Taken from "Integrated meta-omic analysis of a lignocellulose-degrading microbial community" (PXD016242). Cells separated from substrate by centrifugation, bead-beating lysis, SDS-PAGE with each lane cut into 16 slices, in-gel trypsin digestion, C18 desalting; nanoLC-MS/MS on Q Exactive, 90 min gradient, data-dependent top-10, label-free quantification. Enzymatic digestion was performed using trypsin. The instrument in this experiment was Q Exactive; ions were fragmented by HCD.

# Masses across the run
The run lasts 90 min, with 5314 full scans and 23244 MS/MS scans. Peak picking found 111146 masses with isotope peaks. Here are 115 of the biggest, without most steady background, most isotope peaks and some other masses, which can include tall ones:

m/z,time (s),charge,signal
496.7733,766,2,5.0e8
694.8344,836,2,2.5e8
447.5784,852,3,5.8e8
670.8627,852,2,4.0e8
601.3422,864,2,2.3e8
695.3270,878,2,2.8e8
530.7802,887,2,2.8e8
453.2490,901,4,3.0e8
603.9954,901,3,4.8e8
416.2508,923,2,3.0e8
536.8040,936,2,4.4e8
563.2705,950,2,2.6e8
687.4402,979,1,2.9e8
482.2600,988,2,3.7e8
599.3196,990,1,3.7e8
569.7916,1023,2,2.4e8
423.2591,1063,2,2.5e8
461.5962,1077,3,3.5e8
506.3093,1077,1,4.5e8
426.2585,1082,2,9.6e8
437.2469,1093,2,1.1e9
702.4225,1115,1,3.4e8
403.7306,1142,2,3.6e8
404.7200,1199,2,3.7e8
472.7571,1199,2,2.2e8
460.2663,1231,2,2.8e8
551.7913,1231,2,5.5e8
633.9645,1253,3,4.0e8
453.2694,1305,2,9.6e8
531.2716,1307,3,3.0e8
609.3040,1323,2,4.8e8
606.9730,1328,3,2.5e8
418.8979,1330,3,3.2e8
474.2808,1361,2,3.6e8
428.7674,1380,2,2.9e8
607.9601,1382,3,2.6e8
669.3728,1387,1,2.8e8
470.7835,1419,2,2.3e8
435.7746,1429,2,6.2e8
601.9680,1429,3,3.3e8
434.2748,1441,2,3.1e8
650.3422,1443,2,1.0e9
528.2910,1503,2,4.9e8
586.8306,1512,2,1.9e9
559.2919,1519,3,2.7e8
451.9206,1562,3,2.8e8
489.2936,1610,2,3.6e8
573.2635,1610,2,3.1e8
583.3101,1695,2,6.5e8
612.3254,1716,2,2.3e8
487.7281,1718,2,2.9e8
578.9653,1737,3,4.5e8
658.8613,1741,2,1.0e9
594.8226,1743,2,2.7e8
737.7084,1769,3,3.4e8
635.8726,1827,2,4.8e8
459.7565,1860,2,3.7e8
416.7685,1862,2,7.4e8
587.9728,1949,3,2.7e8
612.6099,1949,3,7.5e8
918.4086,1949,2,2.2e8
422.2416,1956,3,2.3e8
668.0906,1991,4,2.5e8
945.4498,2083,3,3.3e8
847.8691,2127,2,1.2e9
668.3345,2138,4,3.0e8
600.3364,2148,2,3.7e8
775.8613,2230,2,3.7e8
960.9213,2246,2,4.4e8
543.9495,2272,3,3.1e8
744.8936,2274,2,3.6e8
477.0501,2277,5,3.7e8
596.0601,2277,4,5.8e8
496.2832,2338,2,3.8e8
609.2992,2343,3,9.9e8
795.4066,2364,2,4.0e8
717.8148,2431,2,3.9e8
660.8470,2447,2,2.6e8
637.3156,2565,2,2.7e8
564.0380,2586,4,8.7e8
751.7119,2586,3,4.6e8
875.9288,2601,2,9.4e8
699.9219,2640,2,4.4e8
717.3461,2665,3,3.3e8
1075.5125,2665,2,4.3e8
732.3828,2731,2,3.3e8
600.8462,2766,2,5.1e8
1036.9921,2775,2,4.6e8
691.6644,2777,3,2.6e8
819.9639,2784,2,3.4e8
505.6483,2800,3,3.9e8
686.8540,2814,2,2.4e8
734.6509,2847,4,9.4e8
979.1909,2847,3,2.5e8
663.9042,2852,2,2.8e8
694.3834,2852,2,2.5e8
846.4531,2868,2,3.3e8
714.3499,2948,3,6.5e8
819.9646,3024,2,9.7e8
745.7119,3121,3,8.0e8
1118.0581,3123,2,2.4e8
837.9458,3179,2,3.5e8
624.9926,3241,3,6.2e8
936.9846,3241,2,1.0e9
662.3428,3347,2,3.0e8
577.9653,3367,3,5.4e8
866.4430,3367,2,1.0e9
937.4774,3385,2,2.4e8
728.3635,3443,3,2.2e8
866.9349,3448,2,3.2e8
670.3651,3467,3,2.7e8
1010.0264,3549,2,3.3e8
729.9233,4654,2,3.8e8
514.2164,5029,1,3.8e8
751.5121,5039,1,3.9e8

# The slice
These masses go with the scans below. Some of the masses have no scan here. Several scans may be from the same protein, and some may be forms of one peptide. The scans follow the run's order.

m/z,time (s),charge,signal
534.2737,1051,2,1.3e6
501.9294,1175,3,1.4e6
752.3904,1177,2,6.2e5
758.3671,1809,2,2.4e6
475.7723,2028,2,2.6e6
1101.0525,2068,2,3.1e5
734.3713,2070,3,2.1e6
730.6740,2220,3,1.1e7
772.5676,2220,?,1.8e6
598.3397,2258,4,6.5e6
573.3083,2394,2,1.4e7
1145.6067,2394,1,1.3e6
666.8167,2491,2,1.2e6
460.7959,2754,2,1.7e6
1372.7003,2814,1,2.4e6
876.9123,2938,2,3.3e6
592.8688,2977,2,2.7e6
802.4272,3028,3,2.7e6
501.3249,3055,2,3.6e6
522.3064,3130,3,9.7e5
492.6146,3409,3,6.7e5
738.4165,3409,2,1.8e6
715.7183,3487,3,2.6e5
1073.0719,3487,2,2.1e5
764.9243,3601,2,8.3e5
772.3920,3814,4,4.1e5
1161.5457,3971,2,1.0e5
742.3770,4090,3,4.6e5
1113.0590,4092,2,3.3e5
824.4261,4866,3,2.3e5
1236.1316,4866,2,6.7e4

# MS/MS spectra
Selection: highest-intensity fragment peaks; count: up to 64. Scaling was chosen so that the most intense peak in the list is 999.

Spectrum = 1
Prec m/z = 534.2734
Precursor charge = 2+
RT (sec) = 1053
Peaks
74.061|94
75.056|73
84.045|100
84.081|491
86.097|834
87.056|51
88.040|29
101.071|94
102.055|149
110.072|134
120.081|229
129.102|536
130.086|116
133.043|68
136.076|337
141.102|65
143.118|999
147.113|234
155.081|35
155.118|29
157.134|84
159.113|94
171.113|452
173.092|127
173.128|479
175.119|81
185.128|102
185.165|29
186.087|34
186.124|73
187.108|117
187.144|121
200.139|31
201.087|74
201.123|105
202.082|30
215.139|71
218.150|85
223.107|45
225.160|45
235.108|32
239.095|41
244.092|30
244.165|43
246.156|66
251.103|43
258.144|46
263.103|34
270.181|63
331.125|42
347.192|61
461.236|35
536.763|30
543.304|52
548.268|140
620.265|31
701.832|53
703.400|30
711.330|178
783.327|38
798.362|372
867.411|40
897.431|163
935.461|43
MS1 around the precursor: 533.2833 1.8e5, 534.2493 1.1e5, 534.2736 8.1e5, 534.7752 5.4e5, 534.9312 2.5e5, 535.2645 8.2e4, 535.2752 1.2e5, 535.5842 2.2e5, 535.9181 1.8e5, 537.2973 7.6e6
Plausible peptides:
1. GIVSYSNEAK - 99%
Protein: Putative competence-damage inducible protein (cinA, A3DEA5, Acetivibrio thermocellus)
Marked peaks: 84.045 = E-H2O immonium | 84.081 = K-NH3 immonium | 86.097 = L/I immonium | 87.056 = N immonium | 102.055 = E immonium | 129.102 = y1-H2O | 130.086 = y1-NH3 | 136.076 = Y immonium | 143.118 = a2 | 147.113 = y1 | 159.113 = internal VS-CO | 171.113 = b2 | 173.092 = internal EA-CO | 187.108 = internal VS | 200.139 = y2-H2O | 201.087 = internal EA | 201.123 = y2-NH3 | 202.082 = internal SN | 218.150 = y2 | 223.107 = internal SY-CO | 244.092 = internal NE | 251.103 = internal SY | 270.181 = b3 | 331.125 = internal SNE | 347.192 = y3 | 461.236 = y4 | 548.268 = y5 | 711.330 = y6 | 798.362 = y7 | 897.431 = y8

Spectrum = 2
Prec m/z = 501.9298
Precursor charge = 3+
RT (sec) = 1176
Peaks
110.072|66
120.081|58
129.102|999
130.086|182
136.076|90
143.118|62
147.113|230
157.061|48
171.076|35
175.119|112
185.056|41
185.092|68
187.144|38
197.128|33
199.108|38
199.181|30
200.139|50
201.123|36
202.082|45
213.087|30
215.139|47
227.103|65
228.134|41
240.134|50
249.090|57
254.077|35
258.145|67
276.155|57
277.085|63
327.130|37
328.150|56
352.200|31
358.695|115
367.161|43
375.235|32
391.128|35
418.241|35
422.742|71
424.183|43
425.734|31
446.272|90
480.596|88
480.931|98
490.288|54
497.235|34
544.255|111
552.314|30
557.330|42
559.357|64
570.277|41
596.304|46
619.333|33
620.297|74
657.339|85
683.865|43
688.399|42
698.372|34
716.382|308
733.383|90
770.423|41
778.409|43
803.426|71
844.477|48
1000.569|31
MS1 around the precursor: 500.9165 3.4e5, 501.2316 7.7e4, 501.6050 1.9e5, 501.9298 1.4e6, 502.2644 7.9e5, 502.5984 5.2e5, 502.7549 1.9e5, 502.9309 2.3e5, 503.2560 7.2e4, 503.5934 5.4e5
Plausible peptides:
1. M[+15.9949]ENLGVKPETLEK - 99%
Protein: Putative competence-damage inducible protein (cinA, A3DEA5, Acetivibrio thermocellus)
Marked peaks: 129.102 = y1-H2O | 130.086 = y1-NH3 | 147.113 = y1 | 213.087 = b2-CH4SO | 249.090 = a2 | 258.145 = y2-H2O | 276.155 = y2 | 277.085 = b2 | 327.130 = b3-CH4SO | 328.150 = internal PET | 358.695 = y6²⁺ | 391.128 = b3 | 422.742 = y7²⁺ | 480.596 = prec-CH4SO³⁺ | 480.931 = prec-CH4SO³⁺ isotope | 490.288 = y4 | 497.235 = b5-CH4SO | 557.330 = y10²⁺ | 570.277 = internal PETLE | 596.304 = b6-CH4SO | 619.333 = y5 | 698.372 = y6-H2O | 716.382 = y6 | 844.477 = y7 | 1000.569 = y9

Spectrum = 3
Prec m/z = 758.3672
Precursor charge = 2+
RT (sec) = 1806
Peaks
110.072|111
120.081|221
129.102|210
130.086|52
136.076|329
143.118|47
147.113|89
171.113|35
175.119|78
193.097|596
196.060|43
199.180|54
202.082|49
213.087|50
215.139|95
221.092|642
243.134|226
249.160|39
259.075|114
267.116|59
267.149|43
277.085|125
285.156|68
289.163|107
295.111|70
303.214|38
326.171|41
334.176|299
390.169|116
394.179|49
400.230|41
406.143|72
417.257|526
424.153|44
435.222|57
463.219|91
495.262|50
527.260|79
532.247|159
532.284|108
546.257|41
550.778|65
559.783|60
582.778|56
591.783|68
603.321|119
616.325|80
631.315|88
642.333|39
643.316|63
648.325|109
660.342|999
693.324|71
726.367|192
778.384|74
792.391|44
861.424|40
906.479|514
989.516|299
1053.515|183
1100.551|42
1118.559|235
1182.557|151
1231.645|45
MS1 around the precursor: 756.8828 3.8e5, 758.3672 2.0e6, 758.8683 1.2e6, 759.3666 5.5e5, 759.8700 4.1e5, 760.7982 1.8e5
Plausible peptides: no peptide assigned

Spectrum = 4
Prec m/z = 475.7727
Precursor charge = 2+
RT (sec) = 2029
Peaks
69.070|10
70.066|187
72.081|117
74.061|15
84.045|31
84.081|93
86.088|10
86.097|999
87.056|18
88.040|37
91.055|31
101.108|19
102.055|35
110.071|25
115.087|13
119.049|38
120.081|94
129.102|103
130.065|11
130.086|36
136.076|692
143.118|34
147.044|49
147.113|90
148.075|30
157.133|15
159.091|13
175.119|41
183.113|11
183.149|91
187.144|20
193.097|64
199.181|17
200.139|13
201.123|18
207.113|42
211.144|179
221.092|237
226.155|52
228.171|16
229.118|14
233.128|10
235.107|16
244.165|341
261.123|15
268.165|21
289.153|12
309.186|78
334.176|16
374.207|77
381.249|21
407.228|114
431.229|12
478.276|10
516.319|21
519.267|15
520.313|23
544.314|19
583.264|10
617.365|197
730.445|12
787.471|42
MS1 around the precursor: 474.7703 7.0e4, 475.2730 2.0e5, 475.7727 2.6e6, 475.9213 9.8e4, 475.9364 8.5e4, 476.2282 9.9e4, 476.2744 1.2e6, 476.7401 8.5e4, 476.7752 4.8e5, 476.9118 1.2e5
Plausible peptides:
1. YGLPLYPK - 99%
Protein: Bacterial extracellular solute-binding protein, family 5 (COPRO5265_0129, B5Y6V2, Coprothermobacter proteolyticus)
Marked peaks: 70.066 = P immonium | 84.081 = K-NH3 immonium | 86.097 = L/I immonium | 101.108 = K immonium | 129.102 = y1-H2O | 130.086 = y1-NH3 | 136.076 = Y immonium | 147.113 = y1 | 183.149 = internal LP-CO | 193.097 = a2 | 211.144 = internal LP | 221.092 = b2 | 226.155 = y2-H2O | 233.128 = internal YP-CO | 244.165 = y2 | 261.123 = internal YP | 268.165 = internal GLP | 309.186 = y5²⁺ | 334.176 = b3 | 374.207 = internal PLY | 381.249 = internal GLPL | 407.228 = y3 | 431.229 = b4 | 516.319 = a5 | 520.313 = y4 | 544.314 = b5 | 617.365 = y5 | 730.445 = y6 | 787.471 = y7

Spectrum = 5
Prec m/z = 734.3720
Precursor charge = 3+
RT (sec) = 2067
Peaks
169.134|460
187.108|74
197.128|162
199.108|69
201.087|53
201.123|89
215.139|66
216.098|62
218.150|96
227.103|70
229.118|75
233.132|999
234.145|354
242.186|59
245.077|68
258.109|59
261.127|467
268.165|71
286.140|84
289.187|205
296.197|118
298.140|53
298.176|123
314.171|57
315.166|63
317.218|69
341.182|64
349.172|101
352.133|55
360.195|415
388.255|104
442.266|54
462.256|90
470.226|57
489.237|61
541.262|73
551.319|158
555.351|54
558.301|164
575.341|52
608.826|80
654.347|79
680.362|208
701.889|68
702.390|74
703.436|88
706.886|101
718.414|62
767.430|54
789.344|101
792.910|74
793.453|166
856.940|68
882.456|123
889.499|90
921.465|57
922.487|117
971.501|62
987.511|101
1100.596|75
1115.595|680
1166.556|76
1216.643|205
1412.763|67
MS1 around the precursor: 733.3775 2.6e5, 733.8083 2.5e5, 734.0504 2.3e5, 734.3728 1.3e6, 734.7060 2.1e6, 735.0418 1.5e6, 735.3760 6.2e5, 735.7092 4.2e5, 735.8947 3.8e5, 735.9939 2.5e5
Plausible peptides:
1. LKEALYSTEDEELEYVAAK - 99%
Protein: Putative competence-damage inducible protein (cinA, A3DEA5, Acetivibrio thermocellus)
Marked peaks: 201.123 = y2-NH3 | 218.150 = y2 | 242.186 = b2 | 289.187 = y3 | 388.255 = y4 | 442.266 = b4 | 551.319 = y5 | 555.351 = b5 | 680.362 = y6 | 718.414 = b6 | 793.453 = y7 | 922.487 = y8 | 1166.556 = y10

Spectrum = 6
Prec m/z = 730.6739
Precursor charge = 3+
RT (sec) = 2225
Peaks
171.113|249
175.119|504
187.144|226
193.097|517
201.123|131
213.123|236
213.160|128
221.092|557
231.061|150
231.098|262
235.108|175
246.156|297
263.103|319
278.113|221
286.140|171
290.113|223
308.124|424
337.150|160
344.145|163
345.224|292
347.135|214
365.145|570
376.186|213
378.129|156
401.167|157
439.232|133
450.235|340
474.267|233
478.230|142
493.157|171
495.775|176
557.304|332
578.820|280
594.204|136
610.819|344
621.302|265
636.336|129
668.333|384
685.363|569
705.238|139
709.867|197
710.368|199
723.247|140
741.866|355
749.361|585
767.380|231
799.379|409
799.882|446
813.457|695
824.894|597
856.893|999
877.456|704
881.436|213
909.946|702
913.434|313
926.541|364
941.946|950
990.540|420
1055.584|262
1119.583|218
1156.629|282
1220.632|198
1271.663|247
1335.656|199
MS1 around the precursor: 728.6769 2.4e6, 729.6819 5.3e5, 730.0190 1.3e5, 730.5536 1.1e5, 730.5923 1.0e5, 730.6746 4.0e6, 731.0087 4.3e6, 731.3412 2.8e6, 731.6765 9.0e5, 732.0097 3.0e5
Plausible peptides: no confident match

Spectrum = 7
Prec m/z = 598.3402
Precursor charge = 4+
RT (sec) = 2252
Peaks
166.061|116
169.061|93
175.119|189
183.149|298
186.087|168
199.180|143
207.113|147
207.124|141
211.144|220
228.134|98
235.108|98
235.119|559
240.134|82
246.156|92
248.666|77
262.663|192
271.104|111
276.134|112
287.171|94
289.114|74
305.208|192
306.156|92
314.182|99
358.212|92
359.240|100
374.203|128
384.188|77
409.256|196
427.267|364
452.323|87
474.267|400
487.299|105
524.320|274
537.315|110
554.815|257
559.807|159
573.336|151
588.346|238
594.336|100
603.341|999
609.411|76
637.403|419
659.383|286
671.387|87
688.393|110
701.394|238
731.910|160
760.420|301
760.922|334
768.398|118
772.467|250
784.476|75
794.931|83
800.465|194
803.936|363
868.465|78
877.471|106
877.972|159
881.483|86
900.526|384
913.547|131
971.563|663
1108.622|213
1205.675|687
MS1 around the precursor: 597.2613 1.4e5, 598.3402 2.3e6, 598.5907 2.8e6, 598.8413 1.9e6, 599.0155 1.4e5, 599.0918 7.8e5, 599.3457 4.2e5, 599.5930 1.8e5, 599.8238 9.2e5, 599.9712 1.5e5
Plausible peptides:
1. GQKLPIFSGSGLPHAQLATQIAR - 75%
2. other - 25%
Marked peaks: 169.061 = b2-NH3 | 175.119 = y1 | 183.149 = internal LP-CO | 186.087 = b2 | 207.113 = internal FS-CO | 207.124 = internal PH-CO | 211.144 = internal LP | 235.108 = internal FS | 235.119 = internal PH | 246.156 = y2 | 262.663 = b5²⁺ | 289.114 = internal SGSG | 306.156 = internal PHA | 314.182 = b3 | 358.212 = internal PIF | 359.240 = y3 | 409.256 = b4-H2O | 427.267 = b4 | 452.323 = internal KLPI | 487.299 = y4 | 524.320 = b5 | 554.815 = y10²⁺ | 588.346 = y5 | 594.336 = y11-H2O²⁺ | 603.341 = y11²⁺ | 609.411 = a6 | 637.403 = b6 | 659.383 = y6 | 688.393 = y13²⁺ | 731.910 = y14²⁺ | 760.420 = y15²⁺ | 760.922 = y15²⁺ isotope | 772.467 = y7 | 784.476 = b7 | 794.931 = y16-H2O²⁺ | 803.936 = y16²⁺ | 868.465 = y17-H2O²⁺ | 877.471 = y17²⁺ | 877.972 = y17²⁺ isotope | 900.526 = y8 | 971.563 = y9 | 1108.622 = y10 | 1205.675 = y11

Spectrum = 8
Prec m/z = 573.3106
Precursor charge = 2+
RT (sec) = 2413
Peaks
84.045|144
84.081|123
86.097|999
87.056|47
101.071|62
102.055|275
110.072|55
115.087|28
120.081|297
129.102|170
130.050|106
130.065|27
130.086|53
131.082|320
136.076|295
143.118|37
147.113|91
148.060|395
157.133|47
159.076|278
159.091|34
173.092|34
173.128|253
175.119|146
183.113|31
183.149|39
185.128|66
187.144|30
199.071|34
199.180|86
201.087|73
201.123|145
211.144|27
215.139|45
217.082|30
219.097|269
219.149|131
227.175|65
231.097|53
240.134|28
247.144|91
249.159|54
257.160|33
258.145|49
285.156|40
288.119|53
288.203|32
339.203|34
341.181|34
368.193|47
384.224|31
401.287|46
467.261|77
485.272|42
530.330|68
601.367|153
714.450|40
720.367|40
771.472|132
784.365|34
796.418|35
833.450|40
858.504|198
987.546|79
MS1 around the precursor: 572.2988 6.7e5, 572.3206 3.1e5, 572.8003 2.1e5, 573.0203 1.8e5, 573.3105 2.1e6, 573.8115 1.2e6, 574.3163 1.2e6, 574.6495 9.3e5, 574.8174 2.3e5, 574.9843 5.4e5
Plausible peptides:
1. SAESGLAELLR - 99%
Protein: Bacterial extracellular solute-binding protein, family 5 (COPRO5265_0129, B5Y6V2, Coprothermobacter proteolyticus)
Marked peaks: 84.045 = E-H2O immonium | 86.097 = L/I immonium | 102.055 = E immonium | 131.082 = a2 | 159.076 = b2 | 175.119 = y1 | 240.134 = internal SGL-H2O | 258.145 = internal SGL | 288.119 = b3 | 288.203 = y2 | 401.287 = y3 | 485.272 = y9-H2O²⁺ | 530.330 = y4 | 601.367 = y5 | 714.450 = y6 | 771.472 = y7 | 858.504 = y8 | 987.546 = y9

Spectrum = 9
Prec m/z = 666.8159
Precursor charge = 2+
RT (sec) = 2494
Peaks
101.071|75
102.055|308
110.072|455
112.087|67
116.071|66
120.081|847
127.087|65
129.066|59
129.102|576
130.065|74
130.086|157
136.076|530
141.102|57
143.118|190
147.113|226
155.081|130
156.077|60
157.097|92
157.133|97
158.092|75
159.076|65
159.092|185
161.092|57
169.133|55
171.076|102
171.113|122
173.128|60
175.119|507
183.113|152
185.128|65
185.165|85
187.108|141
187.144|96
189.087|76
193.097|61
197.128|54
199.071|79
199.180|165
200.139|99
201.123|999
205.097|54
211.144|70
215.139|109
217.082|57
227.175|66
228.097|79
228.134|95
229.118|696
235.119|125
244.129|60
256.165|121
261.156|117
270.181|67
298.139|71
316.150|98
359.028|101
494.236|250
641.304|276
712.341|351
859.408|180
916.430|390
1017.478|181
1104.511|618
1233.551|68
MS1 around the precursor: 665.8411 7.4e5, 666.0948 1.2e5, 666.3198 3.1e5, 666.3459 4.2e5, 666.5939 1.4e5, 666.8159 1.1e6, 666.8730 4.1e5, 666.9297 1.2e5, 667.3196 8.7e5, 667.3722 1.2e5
Plausible peptides:
1. VESTGFAFGFDR - 99%
Protein: Histidine--tRNA ligase (hisS, O26346, Methanothermobacter thermautotrophicus)
Marked peaks: 102.055 = E immonium | 112.087 = R-NH3 immonium | 120.081 = F immonium | 158.092 = y1-NH3 | 159.076 = internal TG | 161.092 = internal ST-CO | 171.076 = internal ST-H2O | 175.119 = y1 | 189.087 = internal ST | 199.071 = internal ES-H2O | 201.123 = a2 | 205.097 = internal GF | 217.082 = internal ES | 229.118 = b2 | 298.139 = b3-H2O | 316.150 = b3 | 494.236 = y4 | 641.304 = y5 | 712.341 = y6 | 859.408 = y7 | 916.430 = y8 | 1017.478 = y9 | 1104.511 = y10 | 1233.551 = y11

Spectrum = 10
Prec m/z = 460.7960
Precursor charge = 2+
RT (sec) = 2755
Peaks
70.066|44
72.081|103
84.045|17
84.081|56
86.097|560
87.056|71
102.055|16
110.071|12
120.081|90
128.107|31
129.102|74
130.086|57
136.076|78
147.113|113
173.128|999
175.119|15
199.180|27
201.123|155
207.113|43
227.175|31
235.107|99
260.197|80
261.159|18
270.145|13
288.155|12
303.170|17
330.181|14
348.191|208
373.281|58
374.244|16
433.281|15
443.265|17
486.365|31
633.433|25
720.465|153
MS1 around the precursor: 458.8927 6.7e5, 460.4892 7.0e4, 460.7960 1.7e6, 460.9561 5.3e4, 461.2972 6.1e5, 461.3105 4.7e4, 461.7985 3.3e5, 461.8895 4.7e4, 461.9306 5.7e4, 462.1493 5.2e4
Plausible peptides:
1. SLSFILIK - 99%
Protein: TGS domain-containing protein (Cthe_0332, A3DC91, Acetivibrio thermocellus)
Marked peaks: 84.081 = K-NH3 immonium | 86.097 = L/I immonium | 120.081 = F immonium | 129.102 = y1-H2O | 130.086 = y1-NH3 | 147.113 = y1 | 173.128 = a2 | 199.180 = internal IL-CO | 201.123 = b2 | 207.113 = internal SF-CO | 227.175 = internal IL | 235.107 = internal SF | 260.197 = y2 | 261.159 = internal FI | 270.145 = b3-H2O | 288.155 = b3 | 330.181 = internal LSF-H2O | 348.191 = internal LSF | 373.281 = y3 | 374.244 = internal FIL | 486.365 = y4 | 633.433 = y5 | 720.465 = y6

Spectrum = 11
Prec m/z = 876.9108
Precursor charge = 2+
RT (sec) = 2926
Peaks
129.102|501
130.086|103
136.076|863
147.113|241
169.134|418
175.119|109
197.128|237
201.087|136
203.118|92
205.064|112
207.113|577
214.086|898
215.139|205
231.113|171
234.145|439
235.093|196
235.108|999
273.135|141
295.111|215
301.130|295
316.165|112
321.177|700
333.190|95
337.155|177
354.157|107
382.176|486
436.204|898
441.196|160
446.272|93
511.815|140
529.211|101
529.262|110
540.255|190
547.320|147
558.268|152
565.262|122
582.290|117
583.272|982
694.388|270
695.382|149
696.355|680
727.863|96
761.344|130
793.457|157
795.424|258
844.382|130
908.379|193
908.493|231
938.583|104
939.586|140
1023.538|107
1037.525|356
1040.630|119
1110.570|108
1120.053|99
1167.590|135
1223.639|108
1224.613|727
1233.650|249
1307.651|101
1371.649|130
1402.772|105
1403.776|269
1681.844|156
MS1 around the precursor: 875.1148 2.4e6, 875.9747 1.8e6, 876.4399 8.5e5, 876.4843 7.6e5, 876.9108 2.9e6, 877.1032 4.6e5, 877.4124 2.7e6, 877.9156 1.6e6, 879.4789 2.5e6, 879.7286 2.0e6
Plausible peptides: no peptide assigned

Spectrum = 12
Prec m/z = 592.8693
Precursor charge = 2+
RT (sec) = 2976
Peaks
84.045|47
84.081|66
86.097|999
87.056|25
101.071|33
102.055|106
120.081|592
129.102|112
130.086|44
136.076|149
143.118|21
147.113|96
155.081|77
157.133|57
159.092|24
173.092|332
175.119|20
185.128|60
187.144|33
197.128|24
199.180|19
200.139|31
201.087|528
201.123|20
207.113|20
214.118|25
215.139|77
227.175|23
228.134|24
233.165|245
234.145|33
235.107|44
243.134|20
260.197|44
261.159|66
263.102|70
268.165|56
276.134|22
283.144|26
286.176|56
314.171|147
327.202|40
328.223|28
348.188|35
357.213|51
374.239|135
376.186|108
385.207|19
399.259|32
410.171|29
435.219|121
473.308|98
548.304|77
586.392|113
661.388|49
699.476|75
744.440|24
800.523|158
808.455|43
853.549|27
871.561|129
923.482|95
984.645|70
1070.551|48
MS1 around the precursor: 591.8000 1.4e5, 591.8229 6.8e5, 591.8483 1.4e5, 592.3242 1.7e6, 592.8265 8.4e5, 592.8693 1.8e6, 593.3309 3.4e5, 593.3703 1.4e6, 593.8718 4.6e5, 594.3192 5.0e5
Plausible peptides:
1. AELATLLVNLK - 99%
Protein: Bacterial extracellular solute-binding protein, family 5 (COPRO5265_0129, B5Y6V2, Coprothermobacter proteolyticus)
Marked peaks: 84.045 = E-H2O immonium | 84.081 = K-NH3 immonium | 86.097 = L/I immonium | 87.056 = N immonium | 102.055 = E immonium | 129.102 = y1-H2O | 130.086 = y1-NH3 | 147.113 = y1 | 157.133 = internal LA-CO | 173.092 = a2 | 185.128 = internal LA | 187.144 = internal TL-CO | 197.128 = internal TL-H2O | 199.180 = internal LL-CO | 200.139 = internal NL-CO | 201.087 = b2 | 214.118 = internal VN | 215.139 = internal TL | 227.175 = internal LL | 228.134 = internal NL | 243.134 = internal EL | 260.197 = y2 | 286.176 = a3 | 314.171 = b3 | 327.202 = internal LVN | 328.223 = internal TLL | 357.213 = y3-NH3 | 374.239 = y3 | 385.207 = b4 | 399.259 = internal LATL | 473.308 = y4 | 586.392 = y5 | 699.476 = y6 | 800.523 = y7 | 853.549 = y8-H2O | 871.561 = y8 | 984.645 = y9

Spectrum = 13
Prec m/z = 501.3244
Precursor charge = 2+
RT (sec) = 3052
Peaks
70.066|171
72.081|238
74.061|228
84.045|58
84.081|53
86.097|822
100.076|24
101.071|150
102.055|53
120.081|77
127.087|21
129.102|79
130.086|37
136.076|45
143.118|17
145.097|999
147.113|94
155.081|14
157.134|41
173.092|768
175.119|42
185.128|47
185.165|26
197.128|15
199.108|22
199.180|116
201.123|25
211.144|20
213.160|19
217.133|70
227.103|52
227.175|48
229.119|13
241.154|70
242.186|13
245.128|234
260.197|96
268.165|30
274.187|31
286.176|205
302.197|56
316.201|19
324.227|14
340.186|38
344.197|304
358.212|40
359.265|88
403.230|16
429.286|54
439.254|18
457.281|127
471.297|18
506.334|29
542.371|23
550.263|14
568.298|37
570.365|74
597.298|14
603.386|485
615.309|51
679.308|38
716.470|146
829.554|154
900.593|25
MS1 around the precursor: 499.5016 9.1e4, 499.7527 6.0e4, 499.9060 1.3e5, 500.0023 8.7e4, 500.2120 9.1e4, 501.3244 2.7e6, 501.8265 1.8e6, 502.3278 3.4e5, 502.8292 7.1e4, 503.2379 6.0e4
Plausible peptides:
1. TALLPFVLK - 99%
Protein: Peptidase M16 domain protein (TEPIRE1_1230, F4LT06, Tepidanaerobacter acetatoxydans)
Marked peaks: 70.066 = P immonium | 72.081 = V immonium | 74.061 = a1 | 84.081 = K-NH3 immonium | 86.097 = L/I immonium | 120.081 = F immonium | 129.102 = y1-H2O | 130.086 = y1-NH3 | 145.097 = a2 | 147.113 = y1 | 155.081 = b2-H2O | 157.134 = internal AL-CO | 173.092 = b2 | 185.128 = internal AL | 185.165 = internal VL-CO | 199.180 = internal LL-CO | 211.144 = internal LP | 213.160 = internal VL | 217.133 = internal PF-CO | 227.175 = internal LL | 242.186 = y2-H2O | 245.128 = internal PF | 260.197 = y2 | 268.165 = b3-H2O | 286.176 = b3 | 302.197 = y5²⁺ | 324.227 = internal LLP | 344.197 = internal PFV | 358.212 = internal LPF | 359.265 = y3 | 457.281 = internal LPFV | 471.297 = internal LLPF | 506.334 = y4 | 603.386 = y5 | 716.470 = y6 | 829.554 = y7 | 900.593 = y8

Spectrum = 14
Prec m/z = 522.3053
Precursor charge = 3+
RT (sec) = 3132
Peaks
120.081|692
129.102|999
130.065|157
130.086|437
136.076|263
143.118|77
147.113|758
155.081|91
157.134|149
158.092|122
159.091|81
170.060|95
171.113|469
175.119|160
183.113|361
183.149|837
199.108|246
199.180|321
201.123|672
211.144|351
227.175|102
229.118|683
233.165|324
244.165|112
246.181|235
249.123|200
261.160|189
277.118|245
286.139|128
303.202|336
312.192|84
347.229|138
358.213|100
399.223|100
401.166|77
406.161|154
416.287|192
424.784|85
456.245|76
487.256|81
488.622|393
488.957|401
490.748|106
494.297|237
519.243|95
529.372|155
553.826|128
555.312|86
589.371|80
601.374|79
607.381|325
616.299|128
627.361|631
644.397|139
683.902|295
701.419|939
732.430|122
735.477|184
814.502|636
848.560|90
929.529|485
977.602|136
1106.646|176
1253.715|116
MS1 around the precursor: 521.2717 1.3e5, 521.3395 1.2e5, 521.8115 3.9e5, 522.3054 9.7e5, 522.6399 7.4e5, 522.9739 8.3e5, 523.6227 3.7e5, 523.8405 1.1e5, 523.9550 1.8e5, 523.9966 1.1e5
Plausible peptides:
1. TPIFEELKLFTVK - 99%
Protein: Histidine--tRNA ligase (hisS, O26346, Methanothermobacter thermautotrophicus)
Marked peaks: 120.081 = F immonium | 129.102 = y1-H2O | 130.086 = y1-NH3 | 147.113 = y1 | 171.113 = a2 | 199.108 = b2 | 246.181 = y2 | 312.192 = b3 | 347.229 = y3 | 358.213 = internal PIF | 406.161 = internal FEE | 424.784 = y7²⁺ | 487.256 = internal PIFE | 488.622 = y12³⁺ | 488.957 = y12³⁺ isotope | 494.297 = y4 | 519.243 = internal IFEE | 553.826 = y9²⁺ | 589.371 = y5-H2O | 607.381 = y5 | 616.299 = internal PIFEE | 627.361 = y10²⁺ | 683.902 = y11²⁺ | 732.430 = y12²⁺ | 735.477 = y6 | 848.560 = y7 | 977.602 = y8 | 1106.646 = y9 | 1253.715 = y10

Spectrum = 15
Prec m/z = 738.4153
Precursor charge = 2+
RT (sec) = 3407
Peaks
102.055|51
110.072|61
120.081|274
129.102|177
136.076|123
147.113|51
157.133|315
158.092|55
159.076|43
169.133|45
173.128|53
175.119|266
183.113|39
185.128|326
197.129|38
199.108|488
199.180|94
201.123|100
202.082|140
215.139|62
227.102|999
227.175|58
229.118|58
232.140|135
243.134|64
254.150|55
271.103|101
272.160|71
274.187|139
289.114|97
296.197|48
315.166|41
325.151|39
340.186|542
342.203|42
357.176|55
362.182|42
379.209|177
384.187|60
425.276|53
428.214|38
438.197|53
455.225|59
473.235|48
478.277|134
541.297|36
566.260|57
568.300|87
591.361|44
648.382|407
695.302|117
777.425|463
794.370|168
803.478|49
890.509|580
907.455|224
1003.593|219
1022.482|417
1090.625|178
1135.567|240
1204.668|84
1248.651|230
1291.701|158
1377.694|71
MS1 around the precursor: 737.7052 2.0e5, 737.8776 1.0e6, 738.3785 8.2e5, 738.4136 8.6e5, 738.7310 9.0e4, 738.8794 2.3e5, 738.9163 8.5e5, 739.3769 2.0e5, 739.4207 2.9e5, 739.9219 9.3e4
Plausible peptides:
1. LASNSLLEGLVFGR - 99%
Protein: L-aspartate oxidase (Cthe_2355, A3DHX8, Acetivibrio thermocellus)
Marked peaks: 102.055 = E immonium | 120.081 = F immonium | 157.133 = a2 | 158.092 = y1-NH3 | 159.076 = internal AS | 173.128 = internal SL-CO | 175.119 = y1 | 183.113 = internal SL-H2O | 185.128 = b2 | 199.180 = internal LL-CO | 201.123 = internal SL | 202.082 = internal SN | 215.139 = internal LE-CO | 227.175 = internal LL | 232.140 = y2 | 243.134 = internal LE | 254.150 = b3-H2O | 271.103 = internal SNS-H2O | 272.160 = b3 | 289.114 = internal SNS | 315.166 = internal NSL | 362.182 = y3-NH3 | 379.209 = y3 | 455.225 = b5-H2O | 473.235 = b5 | 478.277 = y4 | 591.361 = y5 | 648.382 = y6 | 777.425 = y7 | 890.509 = y8 | 1003.593 = y9 | 1090.625 = y10 | 1204.668 = y11 | 1291.701 = y12

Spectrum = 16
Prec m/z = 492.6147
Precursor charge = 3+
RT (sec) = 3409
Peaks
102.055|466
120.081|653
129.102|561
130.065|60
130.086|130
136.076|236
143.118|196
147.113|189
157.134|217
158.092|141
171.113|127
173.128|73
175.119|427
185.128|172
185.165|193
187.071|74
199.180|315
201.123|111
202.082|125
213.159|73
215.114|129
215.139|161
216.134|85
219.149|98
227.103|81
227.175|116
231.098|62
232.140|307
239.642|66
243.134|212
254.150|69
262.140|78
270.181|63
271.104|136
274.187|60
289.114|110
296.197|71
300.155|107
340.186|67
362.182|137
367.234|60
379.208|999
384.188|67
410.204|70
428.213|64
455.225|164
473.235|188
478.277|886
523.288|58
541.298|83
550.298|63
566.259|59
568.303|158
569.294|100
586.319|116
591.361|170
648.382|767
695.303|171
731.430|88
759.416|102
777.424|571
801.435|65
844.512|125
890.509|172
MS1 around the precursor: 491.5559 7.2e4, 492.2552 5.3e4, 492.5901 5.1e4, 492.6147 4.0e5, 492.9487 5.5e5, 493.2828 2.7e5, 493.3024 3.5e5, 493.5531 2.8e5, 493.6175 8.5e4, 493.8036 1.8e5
The same neutral mass as scan 15, in a different charge state and at about the same time. Recurring here: scan 15's y1, y2, y3, y4, y5, y6, y7 and y8.
Plausible peptides:
1. LASNSLLEGLVFGR - 99%
Protein: L-aspartate oxidase (Cthe_2355, A3DHX8, Acetivibrio thermocellus)
Marked peaks: 102.055 = E immonium | 120.081 = F immonium | 143.118 = internal GL-CO | 157.134 = a2 | 158.092 = y1-NH3 | 171.113 = internal GL | 173.128 = internal SL-CO | 175.119 = y1 | 185.128 = b2 | 185.165 = internal LV-CO | 187.071 = internal EG | 199.180 = internal LL-CO | 201.123 = internal SL | 202.082 = internal SN | 213.159 = internal LV | 215.114 = y2-NH3 | 215.139 = internal LE-CO | 227.175 = internal LL | 232.140 = y2 | 239.642 = y4²⁺ | 243.134 = internal LE | 254.150 = b3-H2O | 270.181 = internal GLV | 271.104 = internal SNS-H2O | 289.114 = internal SNS | 300.155 = internal LEG | 362.182 = y3-NH3 | 379.208 = y3 | 455.225 = b5-H2O | 473.235 = b5 | 478.277 = y4 | 568.303 = b6-H2O | 569.294 = b6-NH3 | 586.319 = b6 | 591.361 = y5 | 648.382 = y6 | 759.416 = y7-H2O | 777.424 = y7 | 890.509 = y8

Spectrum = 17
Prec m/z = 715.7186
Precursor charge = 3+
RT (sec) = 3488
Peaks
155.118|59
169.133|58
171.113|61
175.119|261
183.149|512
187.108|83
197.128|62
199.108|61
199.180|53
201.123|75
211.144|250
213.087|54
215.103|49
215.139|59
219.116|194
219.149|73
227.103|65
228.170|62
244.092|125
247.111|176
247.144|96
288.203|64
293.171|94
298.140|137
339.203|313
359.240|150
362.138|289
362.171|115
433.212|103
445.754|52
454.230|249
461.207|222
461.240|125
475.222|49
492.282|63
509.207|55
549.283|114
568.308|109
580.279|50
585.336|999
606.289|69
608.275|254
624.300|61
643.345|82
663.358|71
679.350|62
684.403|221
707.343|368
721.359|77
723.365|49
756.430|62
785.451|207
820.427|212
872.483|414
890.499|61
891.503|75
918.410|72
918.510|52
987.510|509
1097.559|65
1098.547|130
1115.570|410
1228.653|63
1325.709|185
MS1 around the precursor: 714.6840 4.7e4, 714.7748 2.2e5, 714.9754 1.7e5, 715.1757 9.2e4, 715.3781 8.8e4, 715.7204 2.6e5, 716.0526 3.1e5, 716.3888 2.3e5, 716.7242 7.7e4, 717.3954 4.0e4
Plausible peptides:
1. M[+15.9949]VDVFVIPIQDSTVPEAIR - 99%
Protein: Histidine--tRNA ligase (hisS, O26346, Methanothermobacter thermautotrophicus)
Marked peaks: 169.133 = internal VP-CO | 175.119 = y1 | 183.149 = internal IP-CO | 187.108 = internal VD-CO | 197.128 = internal VP | 199.108 = internal PE-CO | 201.123 = internal TV | 211.144 = internal IP | 215.103 = internal VD | 219.116 = a2 | 219.149 = internal VF-CO | 227.103 = internal PE | 244.092 = internal QD | 247.111 = b2 | 247.144 = internal VF | 288.203 = y2 | 293.171 = y5²⁺ | 298.140 = b3-CH4SO | 339.203 = internal PIQ | 359.240 = y3 | 362.138 = b3 | 362.171 = internal DVF | 433.212 = a4 | 454.230 = internal PIQD | 461.207 = b4 | 461.240 = internal VDVF | 549.283 = y10-H2O²⁺ | 568.308 = y5-NH3 | 580.279 = a5 | 585.336 = y5 | 608.275 = b5 | 643.345 = b6-CH4SO | 663.358 = y12²⁺ | 679.350 = a6 | 684.403 = y6 | 707.343 = b6 | 756.430 = b7-CH4SO | 785.451 = y7 | 820.427 = b7 | 872.483 = y8 | 987.510 = y9 | 1097.559 = y10-H2O | 1098.547 = y10-NH3 | 1115.570 = y10 | 1228.653 = y11 | 1325.709 = y12

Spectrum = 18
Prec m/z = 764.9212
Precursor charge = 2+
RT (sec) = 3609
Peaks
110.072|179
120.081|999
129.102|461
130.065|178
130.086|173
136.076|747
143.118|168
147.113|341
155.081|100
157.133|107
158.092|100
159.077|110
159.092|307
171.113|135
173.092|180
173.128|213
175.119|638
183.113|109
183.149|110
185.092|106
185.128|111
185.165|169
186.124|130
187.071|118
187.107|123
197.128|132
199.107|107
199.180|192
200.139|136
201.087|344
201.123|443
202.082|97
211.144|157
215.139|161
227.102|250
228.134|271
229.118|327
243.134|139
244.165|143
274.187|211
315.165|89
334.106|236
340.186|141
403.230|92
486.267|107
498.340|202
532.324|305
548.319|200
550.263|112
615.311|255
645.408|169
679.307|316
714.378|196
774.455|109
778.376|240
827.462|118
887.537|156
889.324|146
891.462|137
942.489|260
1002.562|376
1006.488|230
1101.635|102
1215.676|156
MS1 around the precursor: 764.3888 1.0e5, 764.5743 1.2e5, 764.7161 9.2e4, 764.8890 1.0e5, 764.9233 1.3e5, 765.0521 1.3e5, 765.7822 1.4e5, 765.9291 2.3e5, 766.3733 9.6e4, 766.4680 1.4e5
Plausible peptides:
1. EAINVDLEIPFIR - 99%
Protein: Aspartate--tRNA ligase (aspS, A3DF34, Acetivibrio thermocellus)
Marked peaks: 120.081 = F immonium | 158.092 = y1-NH3 | 173.092 = a2 | 175.119 = y1 | 201.087 = b2 | 340.186 = internal EIP | 532.324 = y4 | 645.408 = y5 | 774.455 = y6 | 887.537 = y7 | 1002.562 = y8 | 1101.635 = y9 | 1215.676 = y10

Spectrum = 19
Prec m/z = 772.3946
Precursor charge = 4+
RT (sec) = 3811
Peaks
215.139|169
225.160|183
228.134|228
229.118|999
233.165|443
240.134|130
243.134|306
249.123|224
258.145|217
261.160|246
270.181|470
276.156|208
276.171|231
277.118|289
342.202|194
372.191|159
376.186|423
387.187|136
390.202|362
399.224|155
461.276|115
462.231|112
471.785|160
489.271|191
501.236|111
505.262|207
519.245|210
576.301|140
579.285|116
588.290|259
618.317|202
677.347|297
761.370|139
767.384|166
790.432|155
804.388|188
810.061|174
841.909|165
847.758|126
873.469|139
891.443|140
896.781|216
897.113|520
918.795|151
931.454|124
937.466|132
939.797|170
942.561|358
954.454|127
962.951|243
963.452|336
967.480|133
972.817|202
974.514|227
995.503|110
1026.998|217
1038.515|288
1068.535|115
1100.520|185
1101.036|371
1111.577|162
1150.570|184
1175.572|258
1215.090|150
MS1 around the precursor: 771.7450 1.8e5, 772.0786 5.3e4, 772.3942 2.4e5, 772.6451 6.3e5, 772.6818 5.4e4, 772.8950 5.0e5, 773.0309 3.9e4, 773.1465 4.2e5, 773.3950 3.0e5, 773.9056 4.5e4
Plausible peptides:
1. GIVEFIEVFKNETEYLHTM[+15.9949]ITATQEK - 99%
Protein: Serine protein kinase, PrkA (Cthe_1205, A3DEQ8, Acetivibrio thermocellus)
Marked peaks: 258.145 = y2-H2O | 270.181 = b3 | 276.156 = y2 | 342.202 = internal IVE | 372.191 = internal EFI-H2O | 376.186 = internal VEF | 387.187 = y3-NH3 | 390.202 = internal EFI | 399.224 = b4 | 489.271 = internal IVEF | 505.262 = y4 | 519.245 = internal EFIE | 576.301 = y5 | 579.285 = y10-H2O²⁺ | 588.290 = y10²⁺ | 677.347 = y6 | 790.432 = y7 | 810.061 = y20³⁺ | 847.758 = y21³⁺ | 873.469 = y8-CH4SO | 891.443 = b15-NH3²⁺ | 896.781 = y22³⁺ | 897.113 = y22³⁺ isotope | 937.466 = y8 | 939.797 = y23³⁺ | 962.951 = y16²⁺ | 963.452 = y16²⁺ isotope | 972.817 = y24³⁺ | 974.514 = y9-CH4SO | 1026.998 = y17²⁺ | 1038.515 = y9 | 1111.577 = y10-CH4SO | 1175.572 = y10

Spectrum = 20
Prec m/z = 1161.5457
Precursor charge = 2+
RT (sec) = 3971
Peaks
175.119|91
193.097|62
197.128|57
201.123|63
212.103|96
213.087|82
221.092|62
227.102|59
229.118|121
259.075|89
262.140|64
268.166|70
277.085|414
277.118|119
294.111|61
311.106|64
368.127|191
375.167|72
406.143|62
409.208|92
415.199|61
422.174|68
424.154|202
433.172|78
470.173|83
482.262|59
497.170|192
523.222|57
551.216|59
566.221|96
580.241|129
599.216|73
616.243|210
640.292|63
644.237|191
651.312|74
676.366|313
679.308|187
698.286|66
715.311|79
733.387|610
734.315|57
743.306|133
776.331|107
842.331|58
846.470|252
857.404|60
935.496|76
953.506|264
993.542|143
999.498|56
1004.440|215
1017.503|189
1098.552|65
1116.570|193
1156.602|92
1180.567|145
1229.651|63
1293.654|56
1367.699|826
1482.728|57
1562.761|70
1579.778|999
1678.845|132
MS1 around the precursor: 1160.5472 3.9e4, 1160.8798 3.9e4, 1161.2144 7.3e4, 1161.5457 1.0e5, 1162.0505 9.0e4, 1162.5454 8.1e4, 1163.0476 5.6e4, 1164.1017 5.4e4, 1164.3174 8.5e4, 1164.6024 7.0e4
Plausible peptides:
1. GYM[+15.9949]EFVPDPNYFLGPGLFDK - 99%
Protein: Bacterial extracellular solute-binding protein, family 5 (COPRO5265_0129, B5Y6V2, Coprothermobacter proteolyticus)
Marked peaks: 193.097 = a2 | 197.128 = internal VP | 212.103 = internal PN | 213.087 = internal PD | 221.092 = b2 | 259.075 = internal M[+15.9949]E-H2O | 262.140 = y2 | 268.166 = internal LGP | 277.085 = internal M[+15.9949]E | 277.118 = internal EF | 311.106 = internal YM[+15.9949] | 368.127 = b3 | 375.167 = internal PNY | 406.143 = internal M[+15.9949]EF-H2O | 409.208 = y3 | 424.154 = internal M[+15.9949]EF | 433.172 = b4-CH4SO | 497.170 = b4 | 523.222 = internal M[+15.9949]EFV | 580.241 = b5-CH4SO | 616.243 = a5 | 644.237 = b5 | 676.366 = y6 | 679.308 = b6-CH4SO | 715.311 = a6 | 733.387 = y7 | 734.315 = internal PDPNYF | 743.306 = b6 | 846.470 = y8 | 993.542 = y9 | 1156.602 = y10 | 1367.699 = y12 | 1482.728 = y13 | 1562.761 = y14-NH3 | 1579.778 = y14 | 1678.845 = y15

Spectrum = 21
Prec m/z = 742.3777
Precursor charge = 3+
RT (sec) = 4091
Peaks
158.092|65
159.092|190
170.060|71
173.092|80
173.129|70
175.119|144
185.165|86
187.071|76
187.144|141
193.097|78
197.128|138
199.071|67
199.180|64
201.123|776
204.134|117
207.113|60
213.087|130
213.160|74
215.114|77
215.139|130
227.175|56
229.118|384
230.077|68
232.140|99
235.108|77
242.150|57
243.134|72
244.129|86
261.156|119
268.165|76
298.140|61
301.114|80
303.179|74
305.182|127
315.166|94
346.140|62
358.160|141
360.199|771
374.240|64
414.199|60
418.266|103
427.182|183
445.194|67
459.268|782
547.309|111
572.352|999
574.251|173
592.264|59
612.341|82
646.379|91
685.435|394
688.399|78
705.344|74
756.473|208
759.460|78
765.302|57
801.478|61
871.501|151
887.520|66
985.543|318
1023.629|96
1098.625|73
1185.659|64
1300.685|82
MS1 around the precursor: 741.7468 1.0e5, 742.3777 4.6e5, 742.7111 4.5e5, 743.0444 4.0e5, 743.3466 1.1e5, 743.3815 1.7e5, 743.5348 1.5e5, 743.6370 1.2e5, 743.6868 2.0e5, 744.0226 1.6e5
Plausible peptides:
1. DIESFLGYDSLNDAIIVGAGR - 99%
Protein: Redox-sensing transcriptional repressor Rex (rex, A3DCI1, Acetivibrio thermocellus)
Marked peaks: 158.092 = y1-NH3 | 175.119 = y1 | 185.165 = internal IV-CO | 187.071 = internal DA | 199.180 = internal II-CO | 201.123 = a2 | 207.113 = internal SF-CO | 213.160 = internal IV | 215.114 = y2-NH3 | 215.139 = internal IE-CO | 227.175 = internal II | 229.118 = b2 | 230.077 = internal ND | 232.140 = y2 | 235.108 = internal SF | 243.134 = internal IE | 301.114 = internal NDA | 303.179 = y3 | 315.166 = internal SLN | 358.160 = b3 | 360.199 = y4 | 414.199 = internal LNDA | 427.182 = b4-H2O | 445.194 = b4 | 459.268 = y5 | 572.352 = y6 | 574.251 = b5-H2O | 592.264 = b5 | 685.435 = y7 | 705.344 = b6 | 756.473 = y8 | 871.501 = y9 | 985.543 = y10 | 1098.625 = y11 | 1185.659 = y12 | 1300.685 = y13

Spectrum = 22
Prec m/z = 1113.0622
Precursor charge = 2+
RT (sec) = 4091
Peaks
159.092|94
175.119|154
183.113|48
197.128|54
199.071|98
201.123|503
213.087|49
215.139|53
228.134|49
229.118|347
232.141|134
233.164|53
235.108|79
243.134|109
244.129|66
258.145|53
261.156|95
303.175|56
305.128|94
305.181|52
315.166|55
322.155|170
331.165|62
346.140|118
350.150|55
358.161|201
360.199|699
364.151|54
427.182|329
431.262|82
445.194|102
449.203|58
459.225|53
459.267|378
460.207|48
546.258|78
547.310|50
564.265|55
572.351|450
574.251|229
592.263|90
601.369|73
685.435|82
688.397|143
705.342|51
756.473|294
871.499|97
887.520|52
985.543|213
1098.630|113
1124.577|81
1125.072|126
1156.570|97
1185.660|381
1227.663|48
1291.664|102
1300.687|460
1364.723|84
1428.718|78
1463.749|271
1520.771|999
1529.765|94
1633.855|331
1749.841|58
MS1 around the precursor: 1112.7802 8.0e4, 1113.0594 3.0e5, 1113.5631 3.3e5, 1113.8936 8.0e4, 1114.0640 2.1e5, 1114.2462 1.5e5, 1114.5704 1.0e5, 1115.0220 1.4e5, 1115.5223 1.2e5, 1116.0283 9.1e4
The same neutral mass as scan 21, in a different charge state and at about the same time. Recurring here: scan 21's y6, y7, y8, y9, y10, y11, y12 and y13.
Plausible peptides:
1. DIESFLGYDSLNDAIIVGAGR - 99%
Protein: Redox-sensing transcriptional repressor Rex (rex, A3DCI1, Acetivibrio thermocellus)
Marked peaks: 175.119 = y1 | 201.123 = a2 | 215.139 = internal IE-CO | 228.134 = internal LN | 229.118 = b2 | 232.141 = y2 | 235.108 = internal SF | 243.134 = internal IE | 303.175 = y3 | 315.166 = internal SLN | 346.140 = internal ESF-H2O | 358.161 = b3 | 360.199 = y4 | 364.151 = internal ESF | 427.182 = b4-H2O | 445.194 = b4 | 449.203 = internal LGYD | 459.267 = y5 | 564.265 = a5 | 572.351 = y6 | 574.251 = b5-H2O | 592.263 = b5 | 685.435 = y7 | 705.342 = b6 | 756.473 = y8 | 871.499 = y9 | 985.543 = y10 | 1098.630 = y11 | 1185.660 = y12 | 1300.687 = y13 | 1463.749 = y14 | 1520.771 = y15 | 1633.855 = y16

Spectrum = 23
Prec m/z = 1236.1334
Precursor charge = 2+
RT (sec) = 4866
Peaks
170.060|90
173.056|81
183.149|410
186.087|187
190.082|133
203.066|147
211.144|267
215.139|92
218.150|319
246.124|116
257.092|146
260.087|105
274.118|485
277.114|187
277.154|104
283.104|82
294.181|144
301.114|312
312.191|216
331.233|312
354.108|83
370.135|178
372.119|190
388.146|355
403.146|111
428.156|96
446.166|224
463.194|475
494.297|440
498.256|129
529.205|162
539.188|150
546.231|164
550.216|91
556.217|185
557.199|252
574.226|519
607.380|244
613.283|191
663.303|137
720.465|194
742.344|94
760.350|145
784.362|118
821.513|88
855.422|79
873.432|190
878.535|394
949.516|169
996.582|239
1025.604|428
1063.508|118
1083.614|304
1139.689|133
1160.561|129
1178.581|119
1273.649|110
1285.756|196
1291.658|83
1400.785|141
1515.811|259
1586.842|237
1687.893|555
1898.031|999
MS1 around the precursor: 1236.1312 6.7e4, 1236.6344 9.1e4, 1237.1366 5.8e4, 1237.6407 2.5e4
Plausible peptides:
1. WSDGQPITADDFIFGTLLYLAK - 99%
Protein: Bacterial extracellular solute-binding protein, family 5 (COPRO5265_0129, B5Y6V2, Coprothermobacter proteolyticus)
Marked peaks: 173.056 = internal DG | 183.149 = internal PI-CO | 186.087 = internal GQ | 203.066 = internal SD | 211.144 = internal PI | 215.139 = internal IT | 218.150 = y2 | 246.124 = a2 | 260.087 = internal SDG | 274.118 = b2 | 277.154 = internal LY | 294.181 = internal PIT-H2O | 301.114 = internal DGQ | 312.191 = internal PIT | 331.233 = y3 | 388.146 = internal SDGQ | 403.146 = internal TADD | 428.156 = b4-H2O | 446.166 = b4 | 494.297 = y4 | 498.256 = internal PITAD | 546.231 = a5 | 556.217 = b5-H2O | 557.199 = b5-NH3 | 574.226 = b5 | 607.380 = y5 | 613.283 = internal PITADD | 720.465 = y6 | 784.362 = b7 | 821.513 = y7 | 878.535 = y8 | 949.516 = y17²⁺ | 1025.604 = y9 | 1285.756 = y11 | 1400.785 = y12 | 1515.811 = y13 | 1586.842 = y14 | 1687.893 = y15 | 1898.031 = y17

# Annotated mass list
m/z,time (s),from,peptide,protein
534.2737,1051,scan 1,GIVSYSNEAK,cinA
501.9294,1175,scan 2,M[+15.9949]ENLGVKPETLEK,cinA
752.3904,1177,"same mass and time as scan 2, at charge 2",M[+15.9949]ENLGVKPETLEK,cinA
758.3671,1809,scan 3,not assigned,-
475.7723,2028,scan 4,YGLPLYPK,"Bacterial extracellular solute-binding protein, family 5 (B5Y6V2)"
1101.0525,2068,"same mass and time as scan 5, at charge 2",LKEALYSTEDEELEYVAAK,cinA
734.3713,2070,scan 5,LKEALYSTEDEELEYVAAK,cinA
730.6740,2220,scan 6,not assigned,-
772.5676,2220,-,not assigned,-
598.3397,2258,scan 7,GQKLPIFSGSGLPHAQLATQIAR (uncertain),-
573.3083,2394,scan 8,SAESGLAELLR,"Bacterial extracellular solute-binding protein, family 5 (B5Y6V2)"
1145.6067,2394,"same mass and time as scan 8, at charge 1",SAESGLAELLR,"Bacterial extracellular solute-binding protein, family 5 (B5Y6V2)"
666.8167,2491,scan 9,VESTGFAFGFDR,hisS
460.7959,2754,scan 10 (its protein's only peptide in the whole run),SLSFILIK,TGS domain-containing protein (A3DC91) (rests on one peptide)
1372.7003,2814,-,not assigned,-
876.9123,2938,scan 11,not assigned,-
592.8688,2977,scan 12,AELATLLVNLK,"Bacterial extracellular solute-binding protein, family 5 (B5Y6V2)"
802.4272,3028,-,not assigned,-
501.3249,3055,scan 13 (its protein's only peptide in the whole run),TALLPFVLK,Peptidase M16 domain protein (F4LT06) (rests on one peptide)
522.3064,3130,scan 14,TPIFEELKLFTVK,hisS
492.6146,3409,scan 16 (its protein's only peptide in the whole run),LASNSLLEGLVFGR,L-aspartate oxidase (A3DHX8) (rests on one peptide)
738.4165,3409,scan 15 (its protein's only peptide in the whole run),LASNSLLEGLVFGR,L-aspartate oxidase (A3DHX8) (rests on one peptide)
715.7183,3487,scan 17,M[+15.9949]VDVFVIPIQDSTVPEAIR,hisS
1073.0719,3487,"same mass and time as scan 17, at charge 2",M[+15.9949]VDVFVIPIQDSTVPEAIR,hisS
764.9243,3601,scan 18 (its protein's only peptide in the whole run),EAINVDLEIPFIR,aspS (rests on one peptide)
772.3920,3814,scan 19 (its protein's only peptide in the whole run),GIVEFIEVFKNETEYLHTM[+15.9949]ITATQEK,"Serine protein kinase, PrkA (A3DEQ8) (rests on one peptide)"
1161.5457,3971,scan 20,GYM[+15.9949]EFVPDPNYFLGPGLFDK,"Bacterial extracellular solute-binding protein, family 5 (B5Y6V2)"
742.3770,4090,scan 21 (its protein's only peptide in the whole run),DIESFLGYDSLNDAIIVGAGR,rex (rests on one peptide)
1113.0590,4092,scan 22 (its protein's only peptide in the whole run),DIESFLGYDSLNDAIIVGAGR,rex (rests on one peptide)
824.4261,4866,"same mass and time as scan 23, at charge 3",WSDGQPITADDFIFGTLLYLAK,"Bacterial extracellular solute-binding protein, family 5 (B5Y6V2)"
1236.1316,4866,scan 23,WSDGQPITADDFIFGTLLYLAK,"Bacterial extracellular solute-binding protein, family 5 (B5Y6V2)"

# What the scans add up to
- Scans 1, 2 and 5: 3 peptides of Putative competence-damage inducible protein (cinA, A3DEA5, Acetivibrio thermocellus). These scans cover residues 245-263 and 300-322 of its 413 residues.
- Scans 4, 8, 12, 20 and 23: 5 peptides of Bacterial extracellular solute-binding protein, family 5 (COPRO5265_0129, B5Y6V2, Coprothermobacter proteolyticus). These scans cover residues 57-67, 298-319, 362-369, 446-465 and 472-482 of its 796 residues.
- Scans 9, 14 and 17: 3 peptides of Histidine--tRNA ligase (hisS, O26346, Methanothermobacter thermautotrophicus). These scans cover residues 41-53, 307-318 and 332-350 of its 425 residues.